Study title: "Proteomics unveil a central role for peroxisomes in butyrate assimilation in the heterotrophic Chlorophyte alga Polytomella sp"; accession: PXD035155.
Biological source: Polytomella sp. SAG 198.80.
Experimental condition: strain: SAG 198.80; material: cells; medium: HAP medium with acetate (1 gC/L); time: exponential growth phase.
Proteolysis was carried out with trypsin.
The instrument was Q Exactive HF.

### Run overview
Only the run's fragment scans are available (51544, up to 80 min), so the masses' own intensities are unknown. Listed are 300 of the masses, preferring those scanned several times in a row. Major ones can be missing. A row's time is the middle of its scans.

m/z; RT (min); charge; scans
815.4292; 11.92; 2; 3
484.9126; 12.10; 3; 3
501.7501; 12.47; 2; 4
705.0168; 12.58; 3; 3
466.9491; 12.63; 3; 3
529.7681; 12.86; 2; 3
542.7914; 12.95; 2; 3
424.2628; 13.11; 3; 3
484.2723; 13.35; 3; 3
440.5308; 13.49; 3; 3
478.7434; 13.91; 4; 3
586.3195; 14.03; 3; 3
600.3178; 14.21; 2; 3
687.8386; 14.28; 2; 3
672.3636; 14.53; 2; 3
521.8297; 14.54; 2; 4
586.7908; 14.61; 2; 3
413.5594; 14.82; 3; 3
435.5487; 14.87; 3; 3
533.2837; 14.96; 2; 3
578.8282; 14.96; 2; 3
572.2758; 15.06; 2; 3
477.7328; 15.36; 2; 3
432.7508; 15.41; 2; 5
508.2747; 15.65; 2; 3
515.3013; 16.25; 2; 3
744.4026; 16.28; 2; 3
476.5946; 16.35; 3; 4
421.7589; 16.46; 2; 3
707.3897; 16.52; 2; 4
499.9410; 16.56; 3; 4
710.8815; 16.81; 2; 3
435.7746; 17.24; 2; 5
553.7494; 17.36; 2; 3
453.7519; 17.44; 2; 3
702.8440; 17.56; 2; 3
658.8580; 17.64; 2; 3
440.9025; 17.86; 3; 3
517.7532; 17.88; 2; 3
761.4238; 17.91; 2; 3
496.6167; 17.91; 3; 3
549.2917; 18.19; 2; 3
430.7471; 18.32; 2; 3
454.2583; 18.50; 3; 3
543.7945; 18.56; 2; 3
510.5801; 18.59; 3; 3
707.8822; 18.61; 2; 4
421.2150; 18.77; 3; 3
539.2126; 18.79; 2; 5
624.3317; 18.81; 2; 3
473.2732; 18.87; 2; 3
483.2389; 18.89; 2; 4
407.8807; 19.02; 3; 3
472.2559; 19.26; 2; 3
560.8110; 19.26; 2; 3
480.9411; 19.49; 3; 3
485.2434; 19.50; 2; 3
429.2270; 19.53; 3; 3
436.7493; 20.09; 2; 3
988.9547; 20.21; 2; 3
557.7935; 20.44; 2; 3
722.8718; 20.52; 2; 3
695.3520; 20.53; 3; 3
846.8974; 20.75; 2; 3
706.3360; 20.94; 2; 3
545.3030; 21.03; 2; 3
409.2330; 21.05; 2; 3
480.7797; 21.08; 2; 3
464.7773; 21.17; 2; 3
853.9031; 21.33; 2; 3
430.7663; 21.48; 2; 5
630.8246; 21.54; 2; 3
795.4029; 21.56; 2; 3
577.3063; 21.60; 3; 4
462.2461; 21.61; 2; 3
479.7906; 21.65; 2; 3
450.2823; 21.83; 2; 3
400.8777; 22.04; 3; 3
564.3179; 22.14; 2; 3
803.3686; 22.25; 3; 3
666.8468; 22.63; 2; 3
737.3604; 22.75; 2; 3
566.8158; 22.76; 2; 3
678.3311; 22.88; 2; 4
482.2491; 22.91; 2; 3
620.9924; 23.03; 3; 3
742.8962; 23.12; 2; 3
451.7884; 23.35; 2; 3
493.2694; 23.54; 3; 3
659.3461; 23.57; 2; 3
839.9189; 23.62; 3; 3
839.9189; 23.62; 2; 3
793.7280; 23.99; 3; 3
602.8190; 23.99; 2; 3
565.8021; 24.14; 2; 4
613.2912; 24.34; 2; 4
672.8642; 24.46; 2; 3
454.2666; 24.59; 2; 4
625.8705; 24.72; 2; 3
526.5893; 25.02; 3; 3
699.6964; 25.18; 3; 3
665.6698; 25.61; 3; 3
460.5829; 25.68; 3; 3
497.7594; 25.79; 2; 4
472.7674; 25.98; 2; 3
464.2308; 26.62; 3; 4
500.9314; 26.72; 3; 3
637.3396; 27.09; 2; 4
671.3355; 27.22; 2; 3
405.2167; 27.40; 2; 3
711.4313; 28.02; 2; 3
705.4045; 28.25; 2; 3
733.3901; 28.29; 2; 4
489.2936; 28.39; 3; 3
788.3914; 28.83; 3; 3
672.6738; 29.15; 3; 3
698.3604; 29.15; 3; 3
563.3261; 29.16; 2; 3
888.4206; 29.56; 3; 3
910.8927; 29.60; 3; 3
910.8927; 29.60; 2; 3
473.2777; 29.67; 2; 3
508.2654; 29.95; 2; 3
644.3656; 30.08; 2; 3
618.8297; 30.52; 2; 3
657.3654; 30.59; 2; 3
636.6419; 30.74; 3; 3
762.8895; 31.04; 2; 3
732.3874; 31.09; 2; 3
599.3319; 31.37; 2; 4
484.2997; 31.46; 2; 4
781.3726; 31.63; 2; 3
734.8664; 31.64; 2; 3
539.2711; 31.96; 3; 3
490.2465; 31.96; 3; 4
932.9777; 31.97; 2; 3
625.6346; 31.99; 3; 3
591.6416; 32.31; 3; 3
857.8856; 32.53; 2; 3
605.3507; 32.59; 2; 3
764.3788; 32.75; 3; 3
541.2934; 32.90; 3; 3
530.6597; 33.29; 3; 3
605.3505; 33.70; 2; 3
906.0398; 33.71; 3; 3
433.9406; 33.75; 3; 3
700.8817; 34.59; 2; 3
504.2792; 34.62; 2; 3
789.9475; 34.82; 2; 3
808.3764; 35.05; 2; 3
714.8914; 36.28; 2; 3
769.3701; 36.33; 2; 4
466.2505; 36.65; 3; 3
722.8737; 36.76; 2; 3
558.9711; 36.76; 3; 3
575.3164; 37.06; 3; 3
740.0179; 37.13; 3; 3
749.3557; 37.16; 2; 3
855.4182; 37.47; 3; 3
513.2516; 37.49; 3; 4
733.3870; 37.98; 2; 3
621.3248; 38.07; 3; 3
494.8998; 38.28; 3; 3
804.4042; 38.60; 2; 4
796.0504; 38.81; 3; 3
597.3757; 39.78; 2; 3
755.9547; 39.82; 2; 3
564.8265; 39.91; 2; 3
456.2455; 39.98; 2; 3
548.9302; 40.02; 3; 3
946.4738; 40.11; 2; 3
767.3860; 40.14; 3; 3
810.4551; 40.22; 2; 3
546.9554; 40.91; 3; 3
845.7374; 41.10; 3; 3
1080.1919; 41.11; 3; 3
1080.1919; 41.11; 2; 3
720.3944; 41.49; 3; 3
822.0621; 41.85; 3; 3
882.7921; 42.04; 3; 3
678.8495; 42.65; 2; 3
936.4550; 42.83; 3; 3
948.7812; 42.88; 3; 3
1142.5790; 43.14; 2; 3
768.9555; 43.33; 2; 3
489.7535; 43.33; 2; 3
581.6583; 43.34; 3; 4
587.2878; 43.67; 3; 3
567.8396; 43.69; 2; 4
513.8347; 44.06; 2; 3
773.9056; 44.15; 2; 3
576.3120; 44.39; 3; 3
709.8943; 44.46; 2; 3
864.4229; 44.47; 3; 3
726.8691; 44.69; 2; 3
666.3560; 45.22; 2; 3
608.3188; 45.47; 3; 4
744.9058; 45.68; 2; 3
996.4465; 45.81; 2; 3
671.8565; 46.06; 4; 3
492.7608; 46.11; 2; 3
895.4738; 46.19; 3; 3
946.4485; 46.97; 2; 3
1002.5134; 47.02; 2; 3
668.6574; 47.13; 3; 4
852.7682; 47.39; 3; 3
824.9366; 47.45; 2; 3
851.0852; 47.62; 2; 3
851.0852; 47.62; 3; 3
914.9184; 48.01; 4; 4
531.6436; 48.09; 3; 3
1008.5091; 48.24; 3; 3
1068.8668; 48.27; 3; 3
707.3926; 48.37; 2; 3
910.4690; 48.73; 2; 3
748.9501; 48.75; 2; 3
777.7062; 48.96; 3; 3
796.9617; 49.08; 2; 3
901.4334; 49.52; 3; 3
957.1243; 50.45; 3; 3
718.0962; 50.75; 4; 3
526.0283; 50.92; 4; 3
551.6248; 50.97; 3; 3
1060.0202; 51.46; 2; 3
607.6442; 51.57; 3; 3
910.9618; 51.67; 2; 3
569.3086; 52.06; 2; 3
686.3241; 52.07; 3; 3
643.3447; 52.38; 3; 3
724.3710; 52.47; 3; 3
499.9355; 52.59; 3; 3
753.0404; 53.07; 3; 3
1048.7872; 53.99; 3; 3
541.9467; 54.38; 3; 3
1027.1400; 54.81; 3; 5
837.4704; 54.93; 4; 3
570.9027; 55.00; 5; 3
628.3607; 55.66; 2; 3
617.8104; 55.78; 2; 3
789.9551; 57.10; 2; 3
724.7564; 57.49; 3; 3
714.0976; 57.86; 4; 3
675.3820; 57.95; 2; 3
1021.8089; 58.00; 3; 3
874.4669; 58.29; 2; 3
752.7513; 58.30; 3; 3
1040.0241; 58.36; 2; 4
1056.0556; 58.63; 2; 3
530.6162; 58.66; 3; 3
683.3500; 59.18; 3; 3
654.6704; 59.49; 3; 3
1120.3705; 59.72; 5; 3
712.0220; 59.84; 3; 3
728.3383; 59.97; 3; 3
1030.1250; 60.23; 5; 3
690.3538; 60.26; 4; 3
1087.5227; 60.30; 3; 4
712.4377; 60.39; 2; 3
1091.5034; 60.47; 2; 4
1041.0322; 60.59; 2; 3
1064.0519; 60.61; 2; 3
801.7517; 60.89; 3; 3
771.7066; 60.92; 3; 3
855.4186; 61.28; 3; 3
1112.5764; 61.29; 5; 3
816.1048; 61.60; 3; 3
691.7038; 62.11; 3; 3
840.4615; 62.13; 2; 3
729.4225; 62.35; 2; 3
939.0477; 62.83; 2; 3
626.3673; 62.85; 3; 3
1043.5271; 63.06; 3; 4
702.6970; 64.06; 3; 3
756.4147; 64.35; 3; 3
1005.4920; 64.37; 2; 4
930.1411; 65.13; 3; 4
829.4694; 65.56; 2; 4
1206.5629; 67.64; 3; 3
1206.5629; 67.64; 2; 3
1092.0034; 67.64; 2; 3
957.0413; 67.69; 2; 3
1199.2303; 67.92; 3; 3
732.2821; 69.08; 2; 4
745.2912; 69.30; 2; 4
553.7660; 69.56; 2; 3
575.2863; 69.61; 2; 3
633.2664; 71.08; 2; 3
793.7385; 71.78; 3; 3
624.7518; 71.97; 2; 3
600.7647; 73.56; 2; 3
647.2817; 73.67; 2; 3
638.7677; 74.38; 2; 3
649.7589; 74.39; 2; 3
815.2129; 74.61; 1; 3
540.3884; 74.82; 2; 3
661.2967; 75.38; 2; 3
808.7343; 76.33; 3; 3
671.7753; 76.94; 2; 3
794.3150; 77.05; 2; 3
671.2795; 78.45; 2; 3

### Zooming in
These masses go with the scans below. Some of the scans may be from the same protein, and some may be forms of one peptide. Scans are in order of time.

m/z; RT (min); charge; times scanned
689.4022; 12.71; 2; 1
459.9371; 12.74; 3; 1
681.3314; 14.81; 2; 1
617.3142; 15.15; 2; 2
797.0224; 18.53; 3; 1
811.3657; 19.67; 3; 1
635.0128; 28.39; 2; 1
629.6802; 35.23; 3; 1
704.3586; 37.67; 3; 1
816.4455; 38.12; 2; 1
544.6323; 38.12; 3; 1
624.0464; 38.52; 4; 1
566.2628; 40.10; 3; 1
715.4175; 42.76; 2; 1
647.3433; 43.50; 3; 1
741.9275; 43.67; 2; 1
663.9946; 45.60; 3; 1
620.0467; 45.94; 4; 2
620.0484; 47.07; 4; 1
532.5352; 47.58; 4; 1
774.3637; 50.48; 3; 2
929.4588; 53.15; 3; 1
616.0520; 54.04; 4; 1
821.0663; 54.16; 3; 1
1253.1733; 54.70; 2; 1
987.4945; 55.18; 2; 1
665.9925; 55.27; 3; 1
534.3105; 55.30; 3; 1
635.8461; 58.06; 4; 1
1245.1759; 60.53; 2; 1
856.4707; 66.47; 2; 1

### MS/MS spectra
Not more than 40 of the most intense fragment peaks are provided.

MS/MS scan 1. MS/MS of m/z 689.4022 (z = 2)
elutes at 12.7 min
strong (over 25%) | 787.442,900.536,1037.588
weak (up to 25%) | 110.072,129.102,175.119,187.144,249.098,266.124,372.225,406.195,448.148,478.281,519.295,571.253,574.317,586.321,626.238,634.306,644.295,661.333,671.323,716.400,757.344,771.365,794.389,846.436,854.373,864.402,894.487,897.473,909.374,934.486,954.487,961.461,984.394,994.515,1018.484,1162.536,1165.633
Assignments: y1 +R at 175.119; y6 at 716.400; y7 +A at 787.442; y8 +I at 900.536; y9 +H at 1037.588; y9²⁺ at 519.295; y10 +Q at 1165.633; b4 at 478.281; y10-H2O²⁺ at 574.317; internal QH at 266.124; Imm-H at 110.072
What it could be: {"LVQHIASQNVIR": 0.99}

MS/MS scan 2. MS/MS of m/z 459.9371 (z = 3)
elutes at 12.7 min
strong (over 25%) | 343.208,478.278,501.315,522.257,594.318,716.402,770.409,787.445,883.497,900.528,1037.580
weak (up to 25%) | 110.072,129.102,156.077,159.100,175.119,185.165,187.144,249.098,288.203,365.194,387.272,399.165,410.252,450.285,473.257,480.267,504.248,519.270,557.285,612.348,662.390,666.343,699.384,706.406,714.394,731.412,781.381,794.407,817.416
Same neutral mass as scan 1, in a different charge state and at about the same time. Shared peaks include that scan's b4, y1, y6, y7, y8 and y9.
Assignments: y1 +R at 175.119; y2 +I at 288.203; y3 +V at 387.272; y4 +N at 501.315; y6 +SQ at 716.402; y7 +A at 787.445; y8 +I at 900.528; y9 +H at 1037.580; b4 at 478.278; y5-NH3 at 612.348; y6-NH3 at 699.384; y8-NH3 at 883.497; a2 at 185.165; a4 at 450.285; internal VQH at 365.194; Imm-H at 110.072
What it could be: {"LVQHIASQNVIR": 0.99}

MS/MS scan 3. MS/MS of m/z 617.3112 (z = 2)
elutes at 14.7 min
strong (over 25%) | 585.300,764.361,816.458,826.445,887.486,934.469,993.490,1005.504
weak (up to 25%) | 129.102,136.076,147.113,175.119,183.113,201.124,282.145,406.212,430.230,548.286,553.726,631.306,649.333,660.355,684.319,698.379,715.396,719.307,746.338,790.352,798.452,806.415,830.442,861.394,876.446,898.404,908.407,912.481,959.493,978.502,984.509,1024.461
Assignments: y1 +K at 147.113; y5 at 548.286; y6 +T at 649.333; y7 +D at 764.361; y9 +GI at 934.469; y10 +A at 1005.504; y1-H2O at 129.102; b3-H2O at 282.145; a2 at 201.124
What it could be: {"EVAGIDTC[Propionamide]AGVK": 0.70, "anything else": 0.30}

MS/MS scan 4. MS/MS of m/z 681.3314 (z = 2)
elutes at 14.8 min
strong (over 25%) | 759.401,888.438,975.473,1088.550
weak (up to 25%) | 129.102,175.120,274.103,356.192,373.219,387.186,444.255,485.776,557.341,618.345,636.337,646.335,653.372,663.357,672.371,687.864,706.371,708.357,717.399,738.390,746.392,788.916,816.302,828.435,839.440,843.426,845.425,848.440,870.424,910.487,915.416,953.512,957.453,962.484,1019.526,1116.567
Assignments: y1 +R at 175.120; y3 +PT at 373.219; y4 +A at 444.255; y5 +I at 557.341; y6 +D at 672.371; y7 +S at 759.401; y8 +E at 888.438; y9 +S at 975.473; y10 +L at 1088.550; b3 +SGE at 274.103; b4 +L at 387.186; y3-NH3 at 356.192; y8-H2O at 870.424; y9-H2O at 957.453
What it could be: {"SGELSESDIAPTR": 0.99}

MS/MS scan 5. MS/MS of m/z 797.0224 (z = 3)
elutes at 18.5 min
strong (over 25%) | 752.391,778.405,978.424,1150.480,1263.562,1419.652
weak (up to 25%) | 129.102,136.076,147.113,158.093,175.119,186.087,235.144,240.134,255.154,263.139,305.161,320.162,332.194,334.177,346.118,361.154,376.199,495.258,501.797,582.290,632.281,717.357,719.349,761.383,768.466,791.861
Assignments: y1 +K at 147.113; y3 +NA at 332.194; y4 +Y at 495.258; y5 +S at 582.290; y6 +H at 719.349; y9 +GSD at 978.424; y11 +GD at 1150.480; y12 +L at 1263.562; y12²⁺ at 632.281; y14 +GV at 1419.652; y15²⁺ +Y at 791.861; b2 +VY at 263.139; b3 +A at 334.177; y1-H2O at 129.102; a2 at 235.144; internal GQ-CO at 158.093; internal GQ at 186.087; internal YGV at 320.162; internal C[Carbamidomethyl]GQ at 346.118; Imm-Y at 136.076
What it could be: {"VYAAGC[Carbamidomethyl]GQYGVLGDGSDHSYNAK": 0.99}

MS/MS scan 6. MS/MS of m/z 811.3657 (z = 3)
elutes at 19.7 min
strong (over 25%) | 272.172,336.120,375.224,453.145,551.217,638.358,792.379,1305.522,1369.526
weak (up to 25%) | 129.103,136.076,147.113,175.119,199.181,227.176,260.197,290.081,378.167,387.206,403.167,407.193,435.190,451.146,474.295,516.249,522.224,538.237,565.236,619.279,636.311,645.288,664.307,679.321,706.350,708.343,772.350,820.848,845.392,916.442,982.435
Assignments: y1 +R at 175.119; y2 +P at 272.172; y15²⁺ at 820.848; b2 +II at 227.176; b3 +C[Carbamidomethyl] at 387.206; b4 +E at 516.249; y6-CH4SO at 708.343; y8-CH4SO at 916.442; a2 at 199.181; internal IC[Carbamidomethyl]E at 403.167; internal C[Carbamidomethyl]EY at 453.145; Imm-Y at 136.076
What it could be: {"IIC[Carbamidomethyl]EYLGGAVTC[Carbamidomethyl]DAHHM[Oxidation]TDPR": 0.90}

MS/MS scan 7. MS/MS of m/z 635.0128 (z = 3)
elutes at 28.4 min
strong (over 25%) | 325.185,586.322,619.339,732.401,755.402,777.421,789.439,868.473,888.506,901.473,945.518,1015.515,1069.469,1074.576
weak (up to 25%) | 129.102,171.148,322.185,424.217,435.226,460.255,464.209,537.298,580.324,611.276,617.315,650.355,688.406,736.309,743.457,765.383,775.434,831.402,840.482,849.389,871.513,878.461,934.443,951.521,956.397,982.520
Assignments: y7 at 619.339; y9 +GI at 789.439; y10 +V at 888.506; b7 at 755.402; b8 +L at 868.473; b9 +M[Oxidation] at 1015.515; b11²⁺ +VG at 586.322; y1-H2O at 129.102; b9-CH4SO at 951.521; a8 at 840.482
What it could be: {"RLAVEEGLM[Oxidation]VGISSGAAVK": 0.90}

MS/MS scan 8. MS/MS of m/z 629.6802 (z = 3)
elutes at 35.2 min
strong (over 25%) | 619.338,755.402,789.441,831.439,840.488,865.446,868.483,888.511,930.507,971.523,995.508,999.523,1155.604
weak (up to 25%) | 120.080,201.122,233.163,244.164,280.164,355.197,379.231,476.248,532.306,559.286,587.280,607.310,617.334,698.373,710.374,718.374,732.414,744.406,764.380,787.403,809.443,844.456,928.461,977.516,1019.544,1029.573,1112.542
Relative to scan 7, the neutral mass is about 16.00 Da lighter. Shared peaks include scan 7's b7, b8, y7, y9 and y10. Moved by the same mass: that scan's b9 to 999.523.
Assignments: y6 at 532.306; y7 +S at 619.338; y8 +I at 732.414; y9 +G at 789.441; y10 +V at 888.511; y11 +M at 1019.544; b6 at 698.373; b7 +G at 755.402; b8 +L at 868.483; b9 +M at 999.523; b11 +VG at 1155.604; a8 at 840.488; a9 at 971.523; internal IS at 201.122
What it could be: {"RLAVEEGLMVGISSGAAVK": 0.99}

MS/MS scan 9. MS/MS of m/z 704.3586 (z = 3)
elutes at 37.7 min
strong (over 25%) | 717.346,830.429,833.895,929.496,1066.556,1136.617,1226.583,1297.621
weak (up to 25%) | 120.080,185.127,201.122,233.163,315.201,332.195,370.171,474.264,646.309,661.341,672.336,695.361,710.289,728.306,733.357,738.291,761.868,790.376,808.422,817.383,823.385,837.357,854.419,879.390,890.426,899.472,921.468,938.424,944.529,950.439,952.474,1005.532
Assignments: y4 at 474.264; y6 +GD at 646.309; y7 +A at 717.346; y8 +L at 830.429; y9 +V at 929.496; y10 +H at 1066.556; y11 +C[Carbamidomethyl] at 1226.583; y12 +A at 1297.621; y14²⁺ +PA at 733.357; y15²⁺ +G at 761.868; y16²⁺ +G at 790.376; y17²⁺ +S at 833.895; b2 +IA at 185.127; b3 +F at 332.195; internal IS at 201.122; Imm-F at 120.080
What it could be: {"IAFISGGPAAC[Carbamidomethyl]HVLAGDLEGR": 0.99}

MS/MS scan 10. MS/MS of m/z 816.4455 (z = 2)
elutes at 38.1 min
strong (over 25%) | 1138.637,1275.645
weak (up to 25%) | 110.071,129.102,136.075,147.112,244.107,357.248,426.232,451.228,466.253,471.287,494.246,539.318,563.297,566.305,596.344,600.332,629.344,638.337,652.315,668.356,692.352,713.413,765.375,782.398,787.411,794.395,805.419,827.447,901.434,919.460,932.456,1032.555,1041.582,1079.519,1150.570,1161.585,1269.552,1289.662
Assignments: y1 +K at 147.112; y3 +PI at 357.248; y4 +N at 471.287; y5 +E at 600.332; y6 +L at 713.413; y7 +N at 827.447; y9 +TL at 1041.582; y10 +P at 1138.637; b2 +GW at 244.107; b4 +LH at 494.246; b6 +PT at 692.352; b7 +L at 805.419; b8 +N at 919.460; b9 +L at 1032.555; b10 +E at 1161.585; b11 +N at 1275.645; b11²⁺ at 638.337; y1-H2O at 129.102; y11-H2O²⁺ at 629.344; b7-H2O at 787.411; b8-H2O²⁺ at 451.228; a4 at 466.253; internal PTLN at 426.232; internal PTLNL at 539.318; internal PTLNLE at 668.356; Imm-H at 110.071
What it could be: {"GWLHPTLNLENPIK": 0.99}

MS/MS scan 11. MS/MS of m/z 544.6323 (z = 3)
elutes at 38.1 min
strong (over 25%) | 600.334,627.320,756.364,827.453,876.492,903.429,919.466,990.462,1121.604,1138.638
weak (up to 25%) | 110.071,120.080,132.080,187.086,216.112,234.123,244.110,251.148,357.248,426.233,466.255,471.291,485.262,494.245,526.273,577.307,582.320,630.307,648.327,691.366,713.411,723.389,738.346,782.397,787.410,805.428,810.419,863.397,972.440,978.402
The same neutral mass as scan 10, in a different charge state and at about the same time. Shared peaks include that scan's b7, b8, y3, y4, y5, y6, y7 and y10.
Assignments: y3 +PIK at 357.248; y4 +N at 471.291; y5 +E at 600.334; y6 +L at 713.411; y7 +N at 827.453; y10 +PTL at 1138.638; b2 +GW at 244.110; b4 +LH at 494.245; b7 +PTL at 805.428; b8 +N at 919.466; y5-H2O at 582.320; y7-NH3 at 810.419; y10-NH3 at 1121.604; b7-H2O at 787.410; a2 at 216.112; a4 at 466.255; internal PTLN at 426.233; Imm-H at 110.071
What it could be: {"GWLHPTLNLENPIK": 0.99}

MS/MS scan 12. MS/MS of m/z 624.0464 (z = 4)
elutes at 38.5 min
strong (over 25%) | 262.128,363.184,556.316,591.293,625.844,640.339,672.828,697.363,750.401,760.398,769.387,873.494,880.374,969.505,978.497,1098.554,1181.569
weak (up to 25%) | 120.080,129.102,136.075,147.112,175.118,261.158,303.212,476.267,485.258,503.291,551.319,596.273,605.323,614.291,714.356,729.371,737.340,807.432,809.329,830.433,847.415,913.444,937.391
Assignments: y1 +R at 175.118; y2 +K at 303.212; y4 +AE at 503.291; y5 +H at 640.339; y6 +E at 769.387; y8 +SL at 969.505; y8²⁺ at 485.258; y9 +E at 1098.554; y11²⁺ +VM[Oxidation] at 672.828; y12²⁺ +L at 729.371; y10-H2O²⁺ at 614.291; Imm-F at 120.080
What it could be: {"DGFVM[Oxidation]GEGAGVLVM[Oxidation]ESLEHAEKR": 0.99}

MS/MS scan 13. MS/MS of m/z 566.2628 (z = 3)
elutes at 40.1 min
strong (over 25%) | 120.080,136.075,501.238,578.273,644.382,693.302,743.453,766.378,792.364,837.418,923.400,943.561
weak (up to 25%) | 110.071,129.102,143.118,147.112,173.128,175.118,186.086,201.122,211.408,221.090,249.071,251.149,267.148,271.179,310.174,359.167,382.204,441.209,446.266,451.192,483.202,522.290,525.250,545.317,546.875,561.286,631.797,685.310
Assignments: y1 +K at 147.112; y2 +Y at 310.174; y3 +M at 441.209; y4 +H at 578.273; y5 +D at 693.302; y6 +V at 792.364; y7 +M at 923.400; y1-H2O at 129.102; b13-H2O²⁺ at 685.310; a2 at 143.118; a3 at 271.179; internal MVDH at 483.202; Imm-H at 110.071; Imm-F at 120.080; Imm-Y at 136.075
What it could be: {"LGQGAFAEMVDHMYK": 0.99}
Probably mixed in: GQSLVVWAIR (2+), giving y1 at 175.118; b2 at 186.086; y4 at 545.317; y5 at 644.382; y6 at 743.453; y8 at 943.561

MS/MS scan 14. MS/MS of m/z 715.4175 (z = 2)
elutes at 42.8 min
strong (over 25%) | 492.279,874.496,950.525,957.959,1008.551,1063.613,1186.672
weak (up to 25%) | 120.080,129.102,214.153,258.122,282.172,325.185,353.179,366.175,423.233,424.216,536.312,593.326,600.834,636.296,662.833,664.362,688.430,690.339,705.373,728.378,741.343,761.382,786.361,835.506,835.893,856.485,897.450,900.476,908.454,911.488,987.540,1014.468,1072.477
Assignments: y4 at 492.279; y5 +T at 593.326; y6 +A at 664.362; y8 +PL at 874.496; y12 at 1186.672; b9 at 835.506; y1-H2O at 129.102; y8-H2O at 856.485; b4-NH3 at 353.179; b5-H2O at 423.233; b5-NH3 at 424.216; b6-H2O at 536.312; a2 at 214.153; Imm-F at 120.080
What it could be: {"QLGAAIPLATPFTK as its M+2 isotope": 0.90}

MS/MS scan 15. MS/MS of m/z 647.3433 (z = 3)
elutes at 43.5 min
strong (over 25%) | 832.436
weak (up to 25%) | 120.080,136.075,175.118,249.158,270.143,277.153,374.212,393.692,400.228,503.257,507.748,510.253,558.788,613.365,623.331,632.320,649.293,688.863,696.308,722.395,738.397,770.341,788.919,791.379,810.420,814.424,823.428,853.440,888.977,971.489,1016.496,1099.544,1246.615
Assignments: y1 +R at 175.118; y3 +AQ at 374.212; y4 +E at 503.257; y9²⁺ at 558.788; y10²⁺ +F at 632.320; y11²⁺ +L at 688.863; y12²⁺ +V at 738.397; y13²⁺ +T at 788.919; y14²⁺ +S at 832.436; y15²⁺ +L at 888.977; b2 +YL at 277.153; y8-NH3 at 971.489; y9-NH3 at 1099.544; y10-NH3 at 1246.615; y14-H2O²⁺ at 823.428; b14-H2O²⁺ at 810.420; a2 at 249.158; Imm-F at 120.080; Imm-Y at 136.075
What it could be: {"YLSTVLFQSLREEAQR": 0.99}

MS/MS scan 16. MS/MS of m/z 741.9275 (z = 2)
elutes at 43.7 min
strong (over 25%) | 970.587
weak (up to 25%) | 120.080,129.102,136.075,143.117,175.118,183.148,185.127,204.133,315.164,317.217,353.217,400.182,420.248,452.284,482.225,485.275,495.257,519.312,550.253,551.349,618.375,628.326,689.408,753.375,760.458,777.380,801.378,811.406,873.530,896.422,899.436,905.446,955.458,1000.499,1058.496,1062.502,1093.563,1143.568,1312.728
Assignments: y4 at 420.248; y5 +V at 519.312; y6 +V at 618.375; y7 +A at 689.408; y8 +A at 760.458; y9 +L at 873.530; y10 +P at 970.587; y14 at 1312.728; b5 at 400.182; y1-H2O at 129.102; b6-H2O at 495.257; a2 at 143.117; internal LA at 185.127; internal PLAA at 353.217; internal PLAAV at 452.284; internal PLAAVV at 551.349
What it could be: {"GIGN[Deamidated]GLPLAAVVTTAK": 0.95}

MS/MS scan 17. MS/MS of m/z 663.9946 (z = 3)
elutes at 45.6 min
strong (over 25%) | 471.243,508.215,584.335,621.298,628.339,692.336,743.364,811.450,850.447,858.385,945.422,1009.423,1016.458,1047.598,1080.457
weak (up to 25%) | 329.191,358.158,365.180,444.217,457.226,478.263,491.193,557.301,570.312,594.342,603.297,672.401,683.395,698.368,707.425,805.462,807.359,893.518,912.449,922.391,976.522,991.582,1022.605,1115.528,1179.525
Assignments: y4 at 508.215; y5 +I at 621.298; y6 +A at 692.336; y7 +D at 807.359; y8 +D at 922.391; y9 +S at 1009.423; y10 +A at 1080.457; y11 +V at 1179.525; b4 at 471.243; b6 +IV at 683.395; b7 +Q at 811.450; y3-CH4SO at 329.191; y4-CH4SO at 444.217; y4-NH3 at 491.193; y5-CH4SO at 557.301; y6-CH4SO at 628.339; y7-CH4SO at 743.364; y8-CH4SO at 858.385; y9-CH4SO at 945.422; y10-CH4SO at 1016.458; y11-CH4SO at 1115.528; internal LDE at 358.158; internal DEIV at 457.226
What it could be: {"ILDEIVQVASDDAIDM[Oxidation]AR": 0.99}

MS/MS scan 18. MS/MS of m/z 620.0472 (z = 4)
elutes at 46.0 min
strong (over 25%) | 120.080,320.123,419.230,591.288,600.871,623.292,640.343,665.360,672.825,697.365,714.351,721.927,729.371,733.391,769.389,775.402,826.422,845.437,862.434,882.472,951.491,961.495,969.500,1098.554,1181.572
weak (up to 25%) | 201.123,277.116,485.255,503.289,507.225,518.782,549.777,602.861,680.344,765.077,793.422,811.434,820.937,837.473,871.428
Compared with scan 12, the neutral mass is about 16.00 Da lighter. Shared peaks include that scan's y4, y5, y6, y8, y8²⁺, y9, y11²⁺ and y12²⁺.
Assignments: y4 at 503.289; y5 +H at 640.343; y6 +E at 769.389; y7 +L at 882.472; y8 +S at 969.500; y8²⁺ at 485.255; y9 +E at 1098.554; y9²⁺ at 549.777; y10²⁺ +M[Oxidation] at 623.292; y11²⁺ +V at 672.825; y12²⁺ +L at 729.371; y22²⁺ at 1181.572; y22⁴⁺ at 591.288; b3 +DGF at 320.123; y8-H2O at 951.491; y12-CH4SO²⁺ at 697.365; y16-H2O²⁺ at 862.434; internal SL at 201.123; Imm-F at 120.080
What it could be: {"DGFVMGEGAGVLVM[Oxidation]ESLEHAEKR": 0.99}

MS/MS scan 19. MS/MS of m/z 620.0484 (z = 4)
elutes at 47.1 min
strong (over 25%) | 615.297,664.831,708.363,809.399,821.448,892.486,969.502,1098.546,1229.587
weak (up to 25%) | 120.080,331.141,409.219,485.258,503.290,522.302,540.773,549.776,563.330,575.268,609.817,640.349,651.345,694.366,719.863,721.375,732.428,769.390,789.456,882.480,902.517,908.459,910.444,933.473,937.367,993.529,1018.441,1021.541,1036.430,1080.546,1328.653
The same precursor as scan 18. A modification may sit on another residue here, which would move the fragments between the two sites. Shared peaks include scan 18's y4, y5, y6, y7, y8, y8²⁺, y9 and y9²⁺.
Assignments: y4 at 503.290; y5 +H at 640.349; y6 +E at 769.390; y7 +L at 882.480; y8 +S at 969.502; y8²⁺ at 485.258; y9 +E at 1098.546; y9²⁺ at 549.776; y10 +M at 1229.587; y10²⁺ at 615.297; y11 +V at 1328.653; y11²⁺ at 664.831; y12²⁺ +L at 721.375; b10 at 937.367; b11 +V at 1036.430; y9-H2O at 1080.546; y9-H2O²⁺ at 540.773; Imm-F at 120.080
What it could be: {"DGFVM[Oxidation]GEGAGVLVMESLEHAEKR": 0.90}

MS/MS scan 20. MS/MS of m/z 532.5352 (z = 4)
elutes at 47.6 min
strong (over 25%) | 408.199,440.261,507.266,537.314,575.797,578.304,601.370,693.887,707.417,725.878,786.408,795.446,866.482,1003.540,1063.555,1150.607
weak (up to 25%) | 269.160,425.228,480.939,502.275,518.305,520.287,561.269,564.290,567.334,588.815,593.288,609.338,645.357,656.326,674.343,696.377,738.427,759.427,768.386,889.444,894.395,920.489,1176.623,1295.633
Assignments: y5 at 567.334; y6 +E at 696.377; y7 +V at 795.446; y8 +A at 866.482; y9 +H at 1003.540; y9²⁺ at 502.275; y10 +F at 1150.607; y13²⁺ +SNV at 725.878; b4 at 408.199; b5 +V at 507.266; b6 +A at 578.304; y8-NH3²⁺ at 425.228
What it could be: {"HAAQVAVSNVFHAVEAALHR": 0.99}

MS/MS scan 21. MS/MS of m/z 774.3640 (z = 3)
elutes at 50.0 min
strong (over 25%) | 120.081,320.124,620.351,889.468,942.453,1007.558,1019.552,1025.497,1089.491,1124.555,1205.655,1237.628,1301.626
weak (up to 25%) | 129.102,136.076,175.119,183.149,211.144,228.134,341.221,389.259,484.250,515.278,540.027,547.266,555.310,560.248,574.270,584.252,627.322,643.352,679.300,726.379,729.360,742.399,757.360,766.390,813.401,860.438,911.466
Compared with scan 18, this peptide measures about 156.09 Da lighter. Recurring here: scan 18's b3. Moved by the same mass: that scan's y5 to 484.250 (y4 here), y7 to 726.379 (y6 here), y8 to 813.401 (y7 here), y9 to 942.453 (y8 here).
Assignments: y4 at 484.250; y6 +LE at 726.379; y7 +S at 813.401; y8 +E at 942.453; y9 +M[Oxidation] at 1089.491; y11 +LV at 1301.626; y13²⁺ +GV at 729.360; b3 +DGF at 320.124; y1-H2O at 129.102; y10-CH4SO at 1124.555; internal AGV at 228.134; internal AGVL at 341.221; Imm-F at 120.081
What it could be: {"DGFVMGEGAGVLVM[Oxidation]ESLEHAEK": 0.90}

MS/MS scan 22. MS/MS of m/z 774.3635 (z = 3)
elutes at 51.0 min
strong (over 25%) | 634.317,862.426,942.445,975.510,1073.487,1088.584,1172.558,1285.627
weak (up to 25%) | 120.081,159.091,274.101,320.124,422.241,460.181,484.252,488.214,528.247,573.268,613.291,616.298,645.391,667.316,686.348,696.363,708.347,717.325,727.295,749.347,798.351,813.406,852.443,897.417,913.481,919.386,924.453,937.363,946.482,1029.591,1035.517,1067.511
Same precursor as scan 21. A modification may sit on another residue here, which would move the fragments between the two sites. Recurring here: scan 21's b3, y4, y7 and y8.
Assignments: y4 at 484.252; y5 +E at 613.291; y7 +SL at 813.406; y8 +E at 942.445; y9 +M at 1073.487; y10 +V at 1172.558; y11 +L at 1285.627; b3 +DGF at 320.124; b10 at 937.363; y9-H2O²⁺ at 528.247; y11-H2O²⁺ at 634.317; Imm-F at 120.081
What it could be: {"DGFVM[Oxidation]GEGAGVLVMESLEHAEK": 0.90}

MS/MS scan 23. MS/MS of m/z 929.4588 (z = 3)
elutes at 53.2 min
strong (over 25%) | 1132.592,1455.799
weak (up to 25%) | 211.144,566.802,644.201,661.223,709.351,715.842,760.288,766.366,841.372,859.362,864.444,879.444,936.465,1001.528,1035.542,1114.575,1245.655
Assignments: y6 at 709.351; y7 +G at 766.366; y8 +L at 879.444; y9 +G at 936.465; y10 +V at 1035.542; y11 +P at 1132.592; y11²⁺ at 566.802; y12 +I at 1245.655; y14 +PI at 1455.799; b6 at 661.223; b7 +V at 760.288; b8 +V at 859.362; b6-NH3 at 644.201; internal PI at 211.144
What it could be: {"NGDC[Carbamidomethyl]DVVVAGGSEAPIIPVGLGGFVAC[Carbamidomethyl]R": 0.90}

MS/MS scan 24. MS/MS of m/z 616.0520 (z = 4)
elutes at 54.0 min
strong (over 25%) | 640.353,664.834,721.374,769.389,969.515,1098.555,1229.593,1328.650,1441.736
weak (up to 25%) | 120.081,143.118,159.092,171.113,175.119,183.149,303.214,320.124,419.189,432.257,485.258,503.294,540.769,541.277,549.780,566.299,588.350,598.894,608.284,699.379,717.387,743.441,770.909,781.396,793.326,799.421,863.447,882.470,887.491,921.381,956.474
Relative to scan 18, this peptide measures about 15.98 Da lighter. Shared peaks include that scan's y4, y5, y6, y7, y8, y8²⁺, y9 and y9²⁺. Moved by the same mass, divided by the ion's charge: scan 18's y11²⁺ to 664.834, y12²⁺ to 721.374.
Assignments: y1 +R at 175.119; y2 +K at 303.214; y3 +E at 432.257; y4 +A at 503.294; y5 +H at 640.353; y6 +E at 769.389; y7 +L at 882.470; y8 +S at 969.515; y8²⁺ at 485.258; y9 +E at 1098.555; y9²⁺ at 549.780; y10 +M at 1229.593; y11 +V at 1328.650; y11²⁺ at 664.834; y12 +L at 1441.736; y12²⁺ at 721.374; y13²⁺ +V at 770.909; y14²⁺ +G at 799.421; y16²⁺ +GA at 863.447; y18²⁺ +GE at 956.474; b3 +DGF at 320.124; b4 +V at 419.189; b8 at 793.326; b10 +AG at 921.381; y9-H2O²⁺ at 540.769; y9-NH3²⁺ at 541.277; Imm-F at 120.081
What it could be: {"DGFVMGEGAGVLVMESLEHAEKR": 0.99}

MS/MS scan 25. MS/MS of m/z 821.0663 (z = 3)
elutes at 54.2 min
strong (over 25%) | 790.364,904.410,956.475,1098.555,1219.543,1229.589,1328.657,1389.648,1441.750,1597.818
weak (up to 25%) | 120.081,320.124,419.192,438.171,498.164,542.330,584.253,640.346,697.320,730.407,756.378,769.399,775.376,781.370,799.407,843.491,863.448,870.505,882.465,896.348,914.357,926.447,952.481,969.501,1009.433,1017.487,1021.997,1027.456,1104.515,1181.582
Same neutral mass as scan 24, in a different charge state and at about the same time. Recurring here: scan 24's y8, y9, y10, y11, y12, y14²⁺, y16²⁺ and y18²⁺.
Assignments: y5 at 640.346; y6 +E at 769.399; y7 +L at 882.465; y8 +S at 969.501; y9 +E at 1098.555; y10 +M at 1229.589; y11 +V at 1328.657; y12 +L at 1441.750; y14 +GV at 1597.818; y14²⁺ at 799.407; y16²⁺ +GA at 863.448; y18²⁺ +GE at 956.475; y19²⁺ +M at 1021.997; b3 +DGF at 320.124; b4 +V at 419.192; y8-NH3 at 952.481; Imm-F at 120.081
What it could be: {"DGFVMGEGAGVLVMESLEHAEKR": 0.99}

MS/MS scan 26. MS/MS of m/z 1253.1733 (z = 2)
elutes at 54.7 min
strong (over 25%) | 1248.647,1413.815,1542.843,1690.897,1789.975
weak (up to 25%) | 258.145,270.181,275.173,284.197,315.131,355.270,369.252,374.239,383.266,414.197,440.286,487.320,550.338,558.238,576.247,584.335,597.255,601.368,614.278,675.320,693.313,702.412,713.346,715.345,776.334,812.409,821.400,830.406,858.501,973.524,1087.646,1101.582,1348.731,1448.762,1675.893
Assignments: y2 +QK at 275.173; y3 +V at 374.239; y4 +L at 487.320; y5 +N at 601.368; y6 +T at 702.412; y8 +GV at 858.501; y9 +D at 973.524; y10 +Q at 1101.582; y11 +F at 1248.647; y13 +TV at 1448.762; y16 +GGL at 1675.893; b3 +VGI at 270.181; b4 +L at 383.266; y2-NH3 at 258.145; y5-NH3 at 584.335; a4 at 355.270; internal GIL at 284.197
What it could be: {"VGILVGSGM[Oxidation]GGLTVFQDGVTNLVQK": 0.99}

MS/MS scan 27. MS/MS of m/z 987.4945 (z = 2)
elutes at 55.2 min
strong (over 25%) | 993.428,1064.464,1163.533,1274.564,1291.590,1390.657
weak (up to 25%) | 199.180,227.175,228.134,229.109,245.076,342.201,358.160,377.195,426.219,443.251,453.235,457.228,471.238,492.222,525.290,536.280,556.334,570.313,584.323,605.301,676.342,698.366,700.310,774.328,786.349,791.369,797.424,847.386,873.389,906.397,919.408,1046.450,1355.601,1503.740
Against scan 17, the neutral mass is about 15.99 Da lighter. Shared peaks include scan 17's b4. Shifted by that mass: scan 17's y4 to 492.222, y5 to 605.301, y6 to 676.342, y7 to 791.369, y8 to 906.397.
Assignments: y3 +MAR at 377.195; y4 +D at 492.222; y5 +I at 605.301; y6 +A at 676.342; y7 +D at 791.369; y8 +D at 906.397; y9 +S at 993.428; y10 +A at 1064.464; y11 +V at 1163.533; y12 +Q at 1291.590; y13 +V at 1390.657; y14 +I at 1503.740; b2 +IL at 227.175; b3 +D at 342.201; b4 +E at 471.238; b5 +I at 584.323; y10-H2O at 1046.450; y12-NH3 at 1274.564; b4-H2O at 453.235; a2 at 199.180; a4 at 443.251; a5 at 556.334; internal VQ at 228.134; internal DE at 245.076; internal LDE at 358.160; internal DEIV at 457.228
What it could be: {"ILDEIVQVASDDAIDMAR": 0.99}

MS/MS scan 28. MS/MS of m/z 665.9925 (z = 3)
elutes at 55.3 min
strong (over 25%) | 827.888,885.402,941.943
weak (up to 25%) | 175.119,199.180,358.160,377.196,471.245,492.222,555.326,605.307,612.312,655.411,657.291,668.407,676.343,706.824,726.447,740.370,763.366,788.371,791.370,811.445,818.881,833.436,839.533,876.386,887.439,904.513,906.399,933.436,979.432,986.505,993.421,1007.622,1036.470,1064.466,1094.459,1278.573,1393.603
Assignments: no ion series assigned
What it could be: no confident match

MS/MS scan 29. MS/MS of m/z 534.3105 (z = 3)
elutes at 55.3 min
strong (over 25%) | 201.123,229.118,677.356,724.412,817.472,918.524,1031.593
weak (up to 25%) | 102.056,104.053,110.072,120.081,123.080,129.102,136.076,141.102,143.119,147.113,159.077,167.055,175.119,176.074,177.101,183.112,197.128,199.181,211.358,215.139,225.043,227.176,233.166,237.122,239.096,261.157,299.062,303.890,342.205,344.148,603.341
Assignments: y1 +K at 147.113; y5 at 603.341; y7 +TI at 817.472; y8 +T at 918.524; y9 +L at 1031.593; b2 +DL at 229.118; b3 +D at 344.148; y1-H2O at 129.102; a2 at 201.123; internal LT-H2O at 197.128; internal LI-CO at 199.181; internal LT at 215.139; internal LI at 227.176; internal LDL at 342.205
What it could be: {"DLDLILTTIKDNVK": 0.99}

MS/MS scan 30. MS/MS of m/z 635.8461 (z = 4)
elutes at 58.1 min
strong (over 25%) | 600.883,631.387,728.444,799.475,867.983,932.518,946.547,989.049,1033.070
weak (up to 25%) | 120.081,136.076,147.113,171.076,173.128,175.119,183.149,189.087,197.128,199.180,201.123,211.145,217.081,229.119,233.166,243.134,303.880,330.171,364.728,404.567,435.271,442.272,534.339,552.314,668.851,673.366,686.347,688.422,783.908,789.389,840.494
Assignments: y1 +R at 175.119; y3 +FI at 435.271; y4 +V at 534.339; y5 +P at 631.387; y6 +P at 728.444; y6²⁺ at 364.728; y7 +A at 799.475; y8 +F at 946.547; y15²⁺ at 867.983; y16²⁺ +E at 932.518; y17²⁺ +L at 989.049; b2 +TD at 217.081; b3 +L at 330.171; b14-NH3²⁺ at 789.389; a2 at 189.087; internal SL-CO at 173.128; internal PL-CO at 183.149; internal PV at 197.128; internal SL at 201.123; internal PL at 211.145; internal DL at 229.119; internal LE at 243.134; Imm-F at 120.081
What it could be: {"TDLFSLEGLDRHPLFAPPVFIR": 0.99}

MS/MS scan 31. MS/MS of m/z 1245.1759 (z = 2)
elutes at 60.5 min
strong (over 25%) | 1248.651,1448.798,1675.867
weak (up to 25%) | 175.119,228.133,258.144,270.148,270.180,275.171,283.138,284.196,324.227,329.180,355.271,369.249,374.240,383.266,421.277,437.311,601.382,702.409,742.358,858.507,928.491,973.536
Compared with scan 26, the neutral mass is about 15.99 Da lighter. Shared peaks include scan 26's b3, b4, y2, y3, y6, y8, y9 and y11.
Assignments: y2 +QK at 275.171; y3 +V at 374.240; y6 +TNL at 702.409; y8 +GV at 858.507; y9 +D at 973.536; y11 +FQ at 1248.651; y13 +TV at 1448.798; b3 +VGI at 270.180; b4 +L at 383.266; b11 at 928.491; y2-NH3 at 258.144; a4 at 355.271; internal NL at 228.133; internal GIL at 284.196; internal TNL at 329.180
What it could be: {"VGILVGSGMGGLTVFQDGVTNLVQK": 0.90}

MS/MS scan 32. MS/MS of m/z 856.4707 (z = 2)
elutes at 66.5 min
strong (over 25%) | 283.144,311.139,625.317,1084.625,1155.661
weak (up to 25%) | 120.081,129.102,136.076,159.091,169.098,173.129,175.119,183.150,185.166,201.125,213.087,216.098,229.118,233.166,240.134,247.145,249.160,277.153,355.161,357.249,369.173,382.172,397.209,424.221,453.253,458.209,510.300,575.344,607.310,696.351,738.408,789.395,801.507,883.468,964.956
Assignments: y5 at 575.344; y7 +LL at 801.507; y10 +PAD at 1084.625; y11 +A at 1155.661; b2 +FY at 311.139; b3 +F at 458.209; y1-H2O at 129.102; a2 at 283.144; internal AP at 169.098; internal LS-CO at 173.129; internal LS at 201.125; internal DL at 229.118; internal APA at 240.134; internal FV at 247.145; internal APAD at 355.161; internal PADL at 397.209; internal PADLLD at 625.317; Imm-F at 120.081; Imm-Y at 136.076
What it could be: {"FYFVAPADLLDILSK": 0.90}

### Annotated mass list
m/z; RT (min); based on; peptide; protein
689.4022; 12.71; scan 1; LVQHIASQNVIR; RCC1-like domain-containing protein (A0A7S0V757)
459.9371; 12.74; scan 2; LVQHIASQNVIR; RCC1-like domain-containing protein (A0A7S0V757)
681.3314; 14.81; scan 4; SGELSESDIAPTR; NADP-dependent oxidoreductase domain-containing protein (A0A7S0UY34)
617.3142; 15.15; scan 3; EVAGIDTC[Propionamide]AGVK (uncertain); 3-oxoacyl-[acyl-carrier-protein] synthase (A0A7S0V9B0), if the peptide is right
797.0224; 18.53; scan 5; VYAAGC[Carbamidomethyl]GQYGVLGDGSDHSYNAK; RCC1-like domain-containing protein (A0A7S0V757)
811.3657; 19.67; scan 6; IIC[Carbamidomethyl]EYLGGAVTC[Carbamidomethyl]DAHHM[Oxidation]TDPR; 3-oxoacyl-[acyl-carrier-protein] synthase (A0A7S0V9B0)
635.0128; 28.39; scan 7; RLAVEEGLM[Oxidation]VGISSGAAVK; Cysteine synthase (A6XGU8)
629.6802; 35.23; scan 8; RLAVEEGLMVGISSGAAVK; Cysteine synthase (A6XGU8)
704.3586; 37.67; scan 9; IAFISGGPAAC[Carbamidomethyl]HVLAGDLEGR; RCC1-like domain-containing protein (A0A7S0V757)
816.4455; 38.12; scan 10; GWLHPTLNLENPIK; 3-oxoacyl-[acyl-carrier-protein] synthase (A0A7S0V9B0)
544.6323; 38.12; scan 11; GWLHPTLNLENPIK; 3-oxoacyl-[acyl-carrier-protein] synthase (A0A7S0V9B0)
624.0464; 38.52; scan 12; DGFVM[Oxidation]GEGAGVLVM[Oxidation]ESLEHAEKR; 3-oxoacyl-[acyl-carrier-protein] synthase (A0A7S0V9B0)
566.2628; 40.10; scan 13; LGQGAFAEMVDHMYK; Uncharacterized protein (A0A7S0VDH0)
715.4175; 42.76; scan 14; QLGAAIPLATPFTK as its M+2 isotope; Uncharacterized protein (A0A7S0VDH0)
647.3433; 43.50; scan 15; YLSTVLFQSLREEAQR; Cysteine synthase (A6XGU8)
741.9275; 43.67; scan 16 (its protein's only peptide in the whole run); GIGN[Deamidated]GLPLAAVVTTAK; alanine--glyoxylate transaminase (A0A6U0TKB8) (rests on one peptide)
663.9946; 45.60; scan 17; ILDEIVQVASDDAIDM[Oxidation]AR; Cysteine synthase (A6XGU8)
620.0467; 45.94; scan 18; DGFVMGEGAGVLVM[Oxidation]ESLEHAEKR; 3-oxoacyl-[acyl-carrier-protein] synthase (A0A7S0V9B0)
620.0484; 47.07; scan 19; DGFVM[Oxidation]GEGAGVLVMESLEHAEKR; 3-oxoacyl-[acyl-carrier-protein] synthase (A0A7S0V9B0)
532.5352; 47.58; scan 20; HAAQVAVSNVFHAVEAALHR; Uncharacterized protein (A0A7S0VDH0)
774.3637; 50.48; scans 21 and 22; DGFVM[Oxidation]GEGAGVLVMESLEHAEK; 3-oxoacyl-[acyl-carrier-protein] synthase (A0A7S0V9B0)
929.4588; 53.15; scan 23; NGDC[Carbamidomethyl]DVVVAGGSEAPIIPVGLGGFVAC[Carbamidomethyl]R; 3-oxoacyl-[acyl-carrier-protein] synthase (A0A7S0V9B0)
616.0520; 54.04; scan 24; DGFVMGEGAGVLVMESLEHAEKR; 3-oxoacyl-[acyl-carrier-protein] synthase (A0A7S0V9B0)
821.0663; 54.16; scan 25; DGFVMGEGAGVLVMESLEHAEKR; 3-oxoacyl-[acyl-carrier-protein] synthase (A0A7S0V9B0)
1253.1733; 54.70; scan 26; VGILVGSGM[Oxidation]GGLTVFQDGVTNLVQK; 3-oxoacyl-[acyl-carrier-protein] synthase (A0A7S0V9B0)
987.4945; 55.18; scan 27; ILDEIVQVASDDAIDMAR; Cysteine synthase (A6XGU8)
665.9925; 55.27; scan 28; unknown; -
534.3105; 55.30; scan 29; DLDLILTTIKDNVK; Uncharacterized protein (A0A7S0VQ69)
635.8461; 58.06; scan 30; TDLFSLEGLDRHPLFAPPVFIR; NADP-dependent oxidoreductase domain-containing protein (A0A7S0UY34)
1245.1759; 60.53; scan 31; VGILVGSGMGGLTVFQDGVTNLVQK; 3-oxoacyl-[acyl-carrier-protein] synthase (A0A7S0V9B0)
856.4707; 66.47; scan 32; FYFVAPADLLDILSK; Uncharacterized protein (A0A7S0VQ69)

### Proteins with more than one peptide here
- Scans 1, 2, 5 and 9: 3 peptides of RCC1-like domain-containing protein (PPAR00522_LOCUS13999, A0A7S0V757, Polytomella parva). These scans cover residues 53-73, 185-207 and 223-234 of its 463 residues.
- Scans 4 and 30: 2 peptides of NADP-dependent oxidoreductase domain-containing protein (PPAR00522_LOCUS8257, A0A7S0UY34, Polytomella parva). These scans cover residues 221-233 and 446-467 of its 619 residues.
- Scans 6, 10, 11, 12, 18, 19, 21, 22, 23, 24, 25, 26 and 31: 6 peptides of 3-oxoacyl-[acyl-carrier-protein] synthase (PPAR00522_LOCUS16765, A0A7S0V9B0, Polytomella parva). These scans cover residues 143-167, 222-249, 270-292, 296-316 and 402-415 of its 456 residues. Scan 3 may belong here too.
- Scans 7, 8, 15, 17 and 27: 3 peptides of Cysteine synthase (A6XGU8, Polytomella parva). These scans cover residues 13-49 and 76-91 of its 96 residues.
- Scans 13, 14 and 20: 3 peptides of Uncharacterized protein (PPAR00522_LOCUS16903, A0A7S0VDH0, Polytomella parva). These scans cover residues 179-192, 300-314 and 444-463 of its 473 residues.
- Scans 29 and 32: 2 peptides of Uncharacterized protein (PPAR00522_LOCUS20235, A0A7S0VQ69, Polytomella parva). These scans cover residues 773-786 and 1628-1642 of its 2000 residues.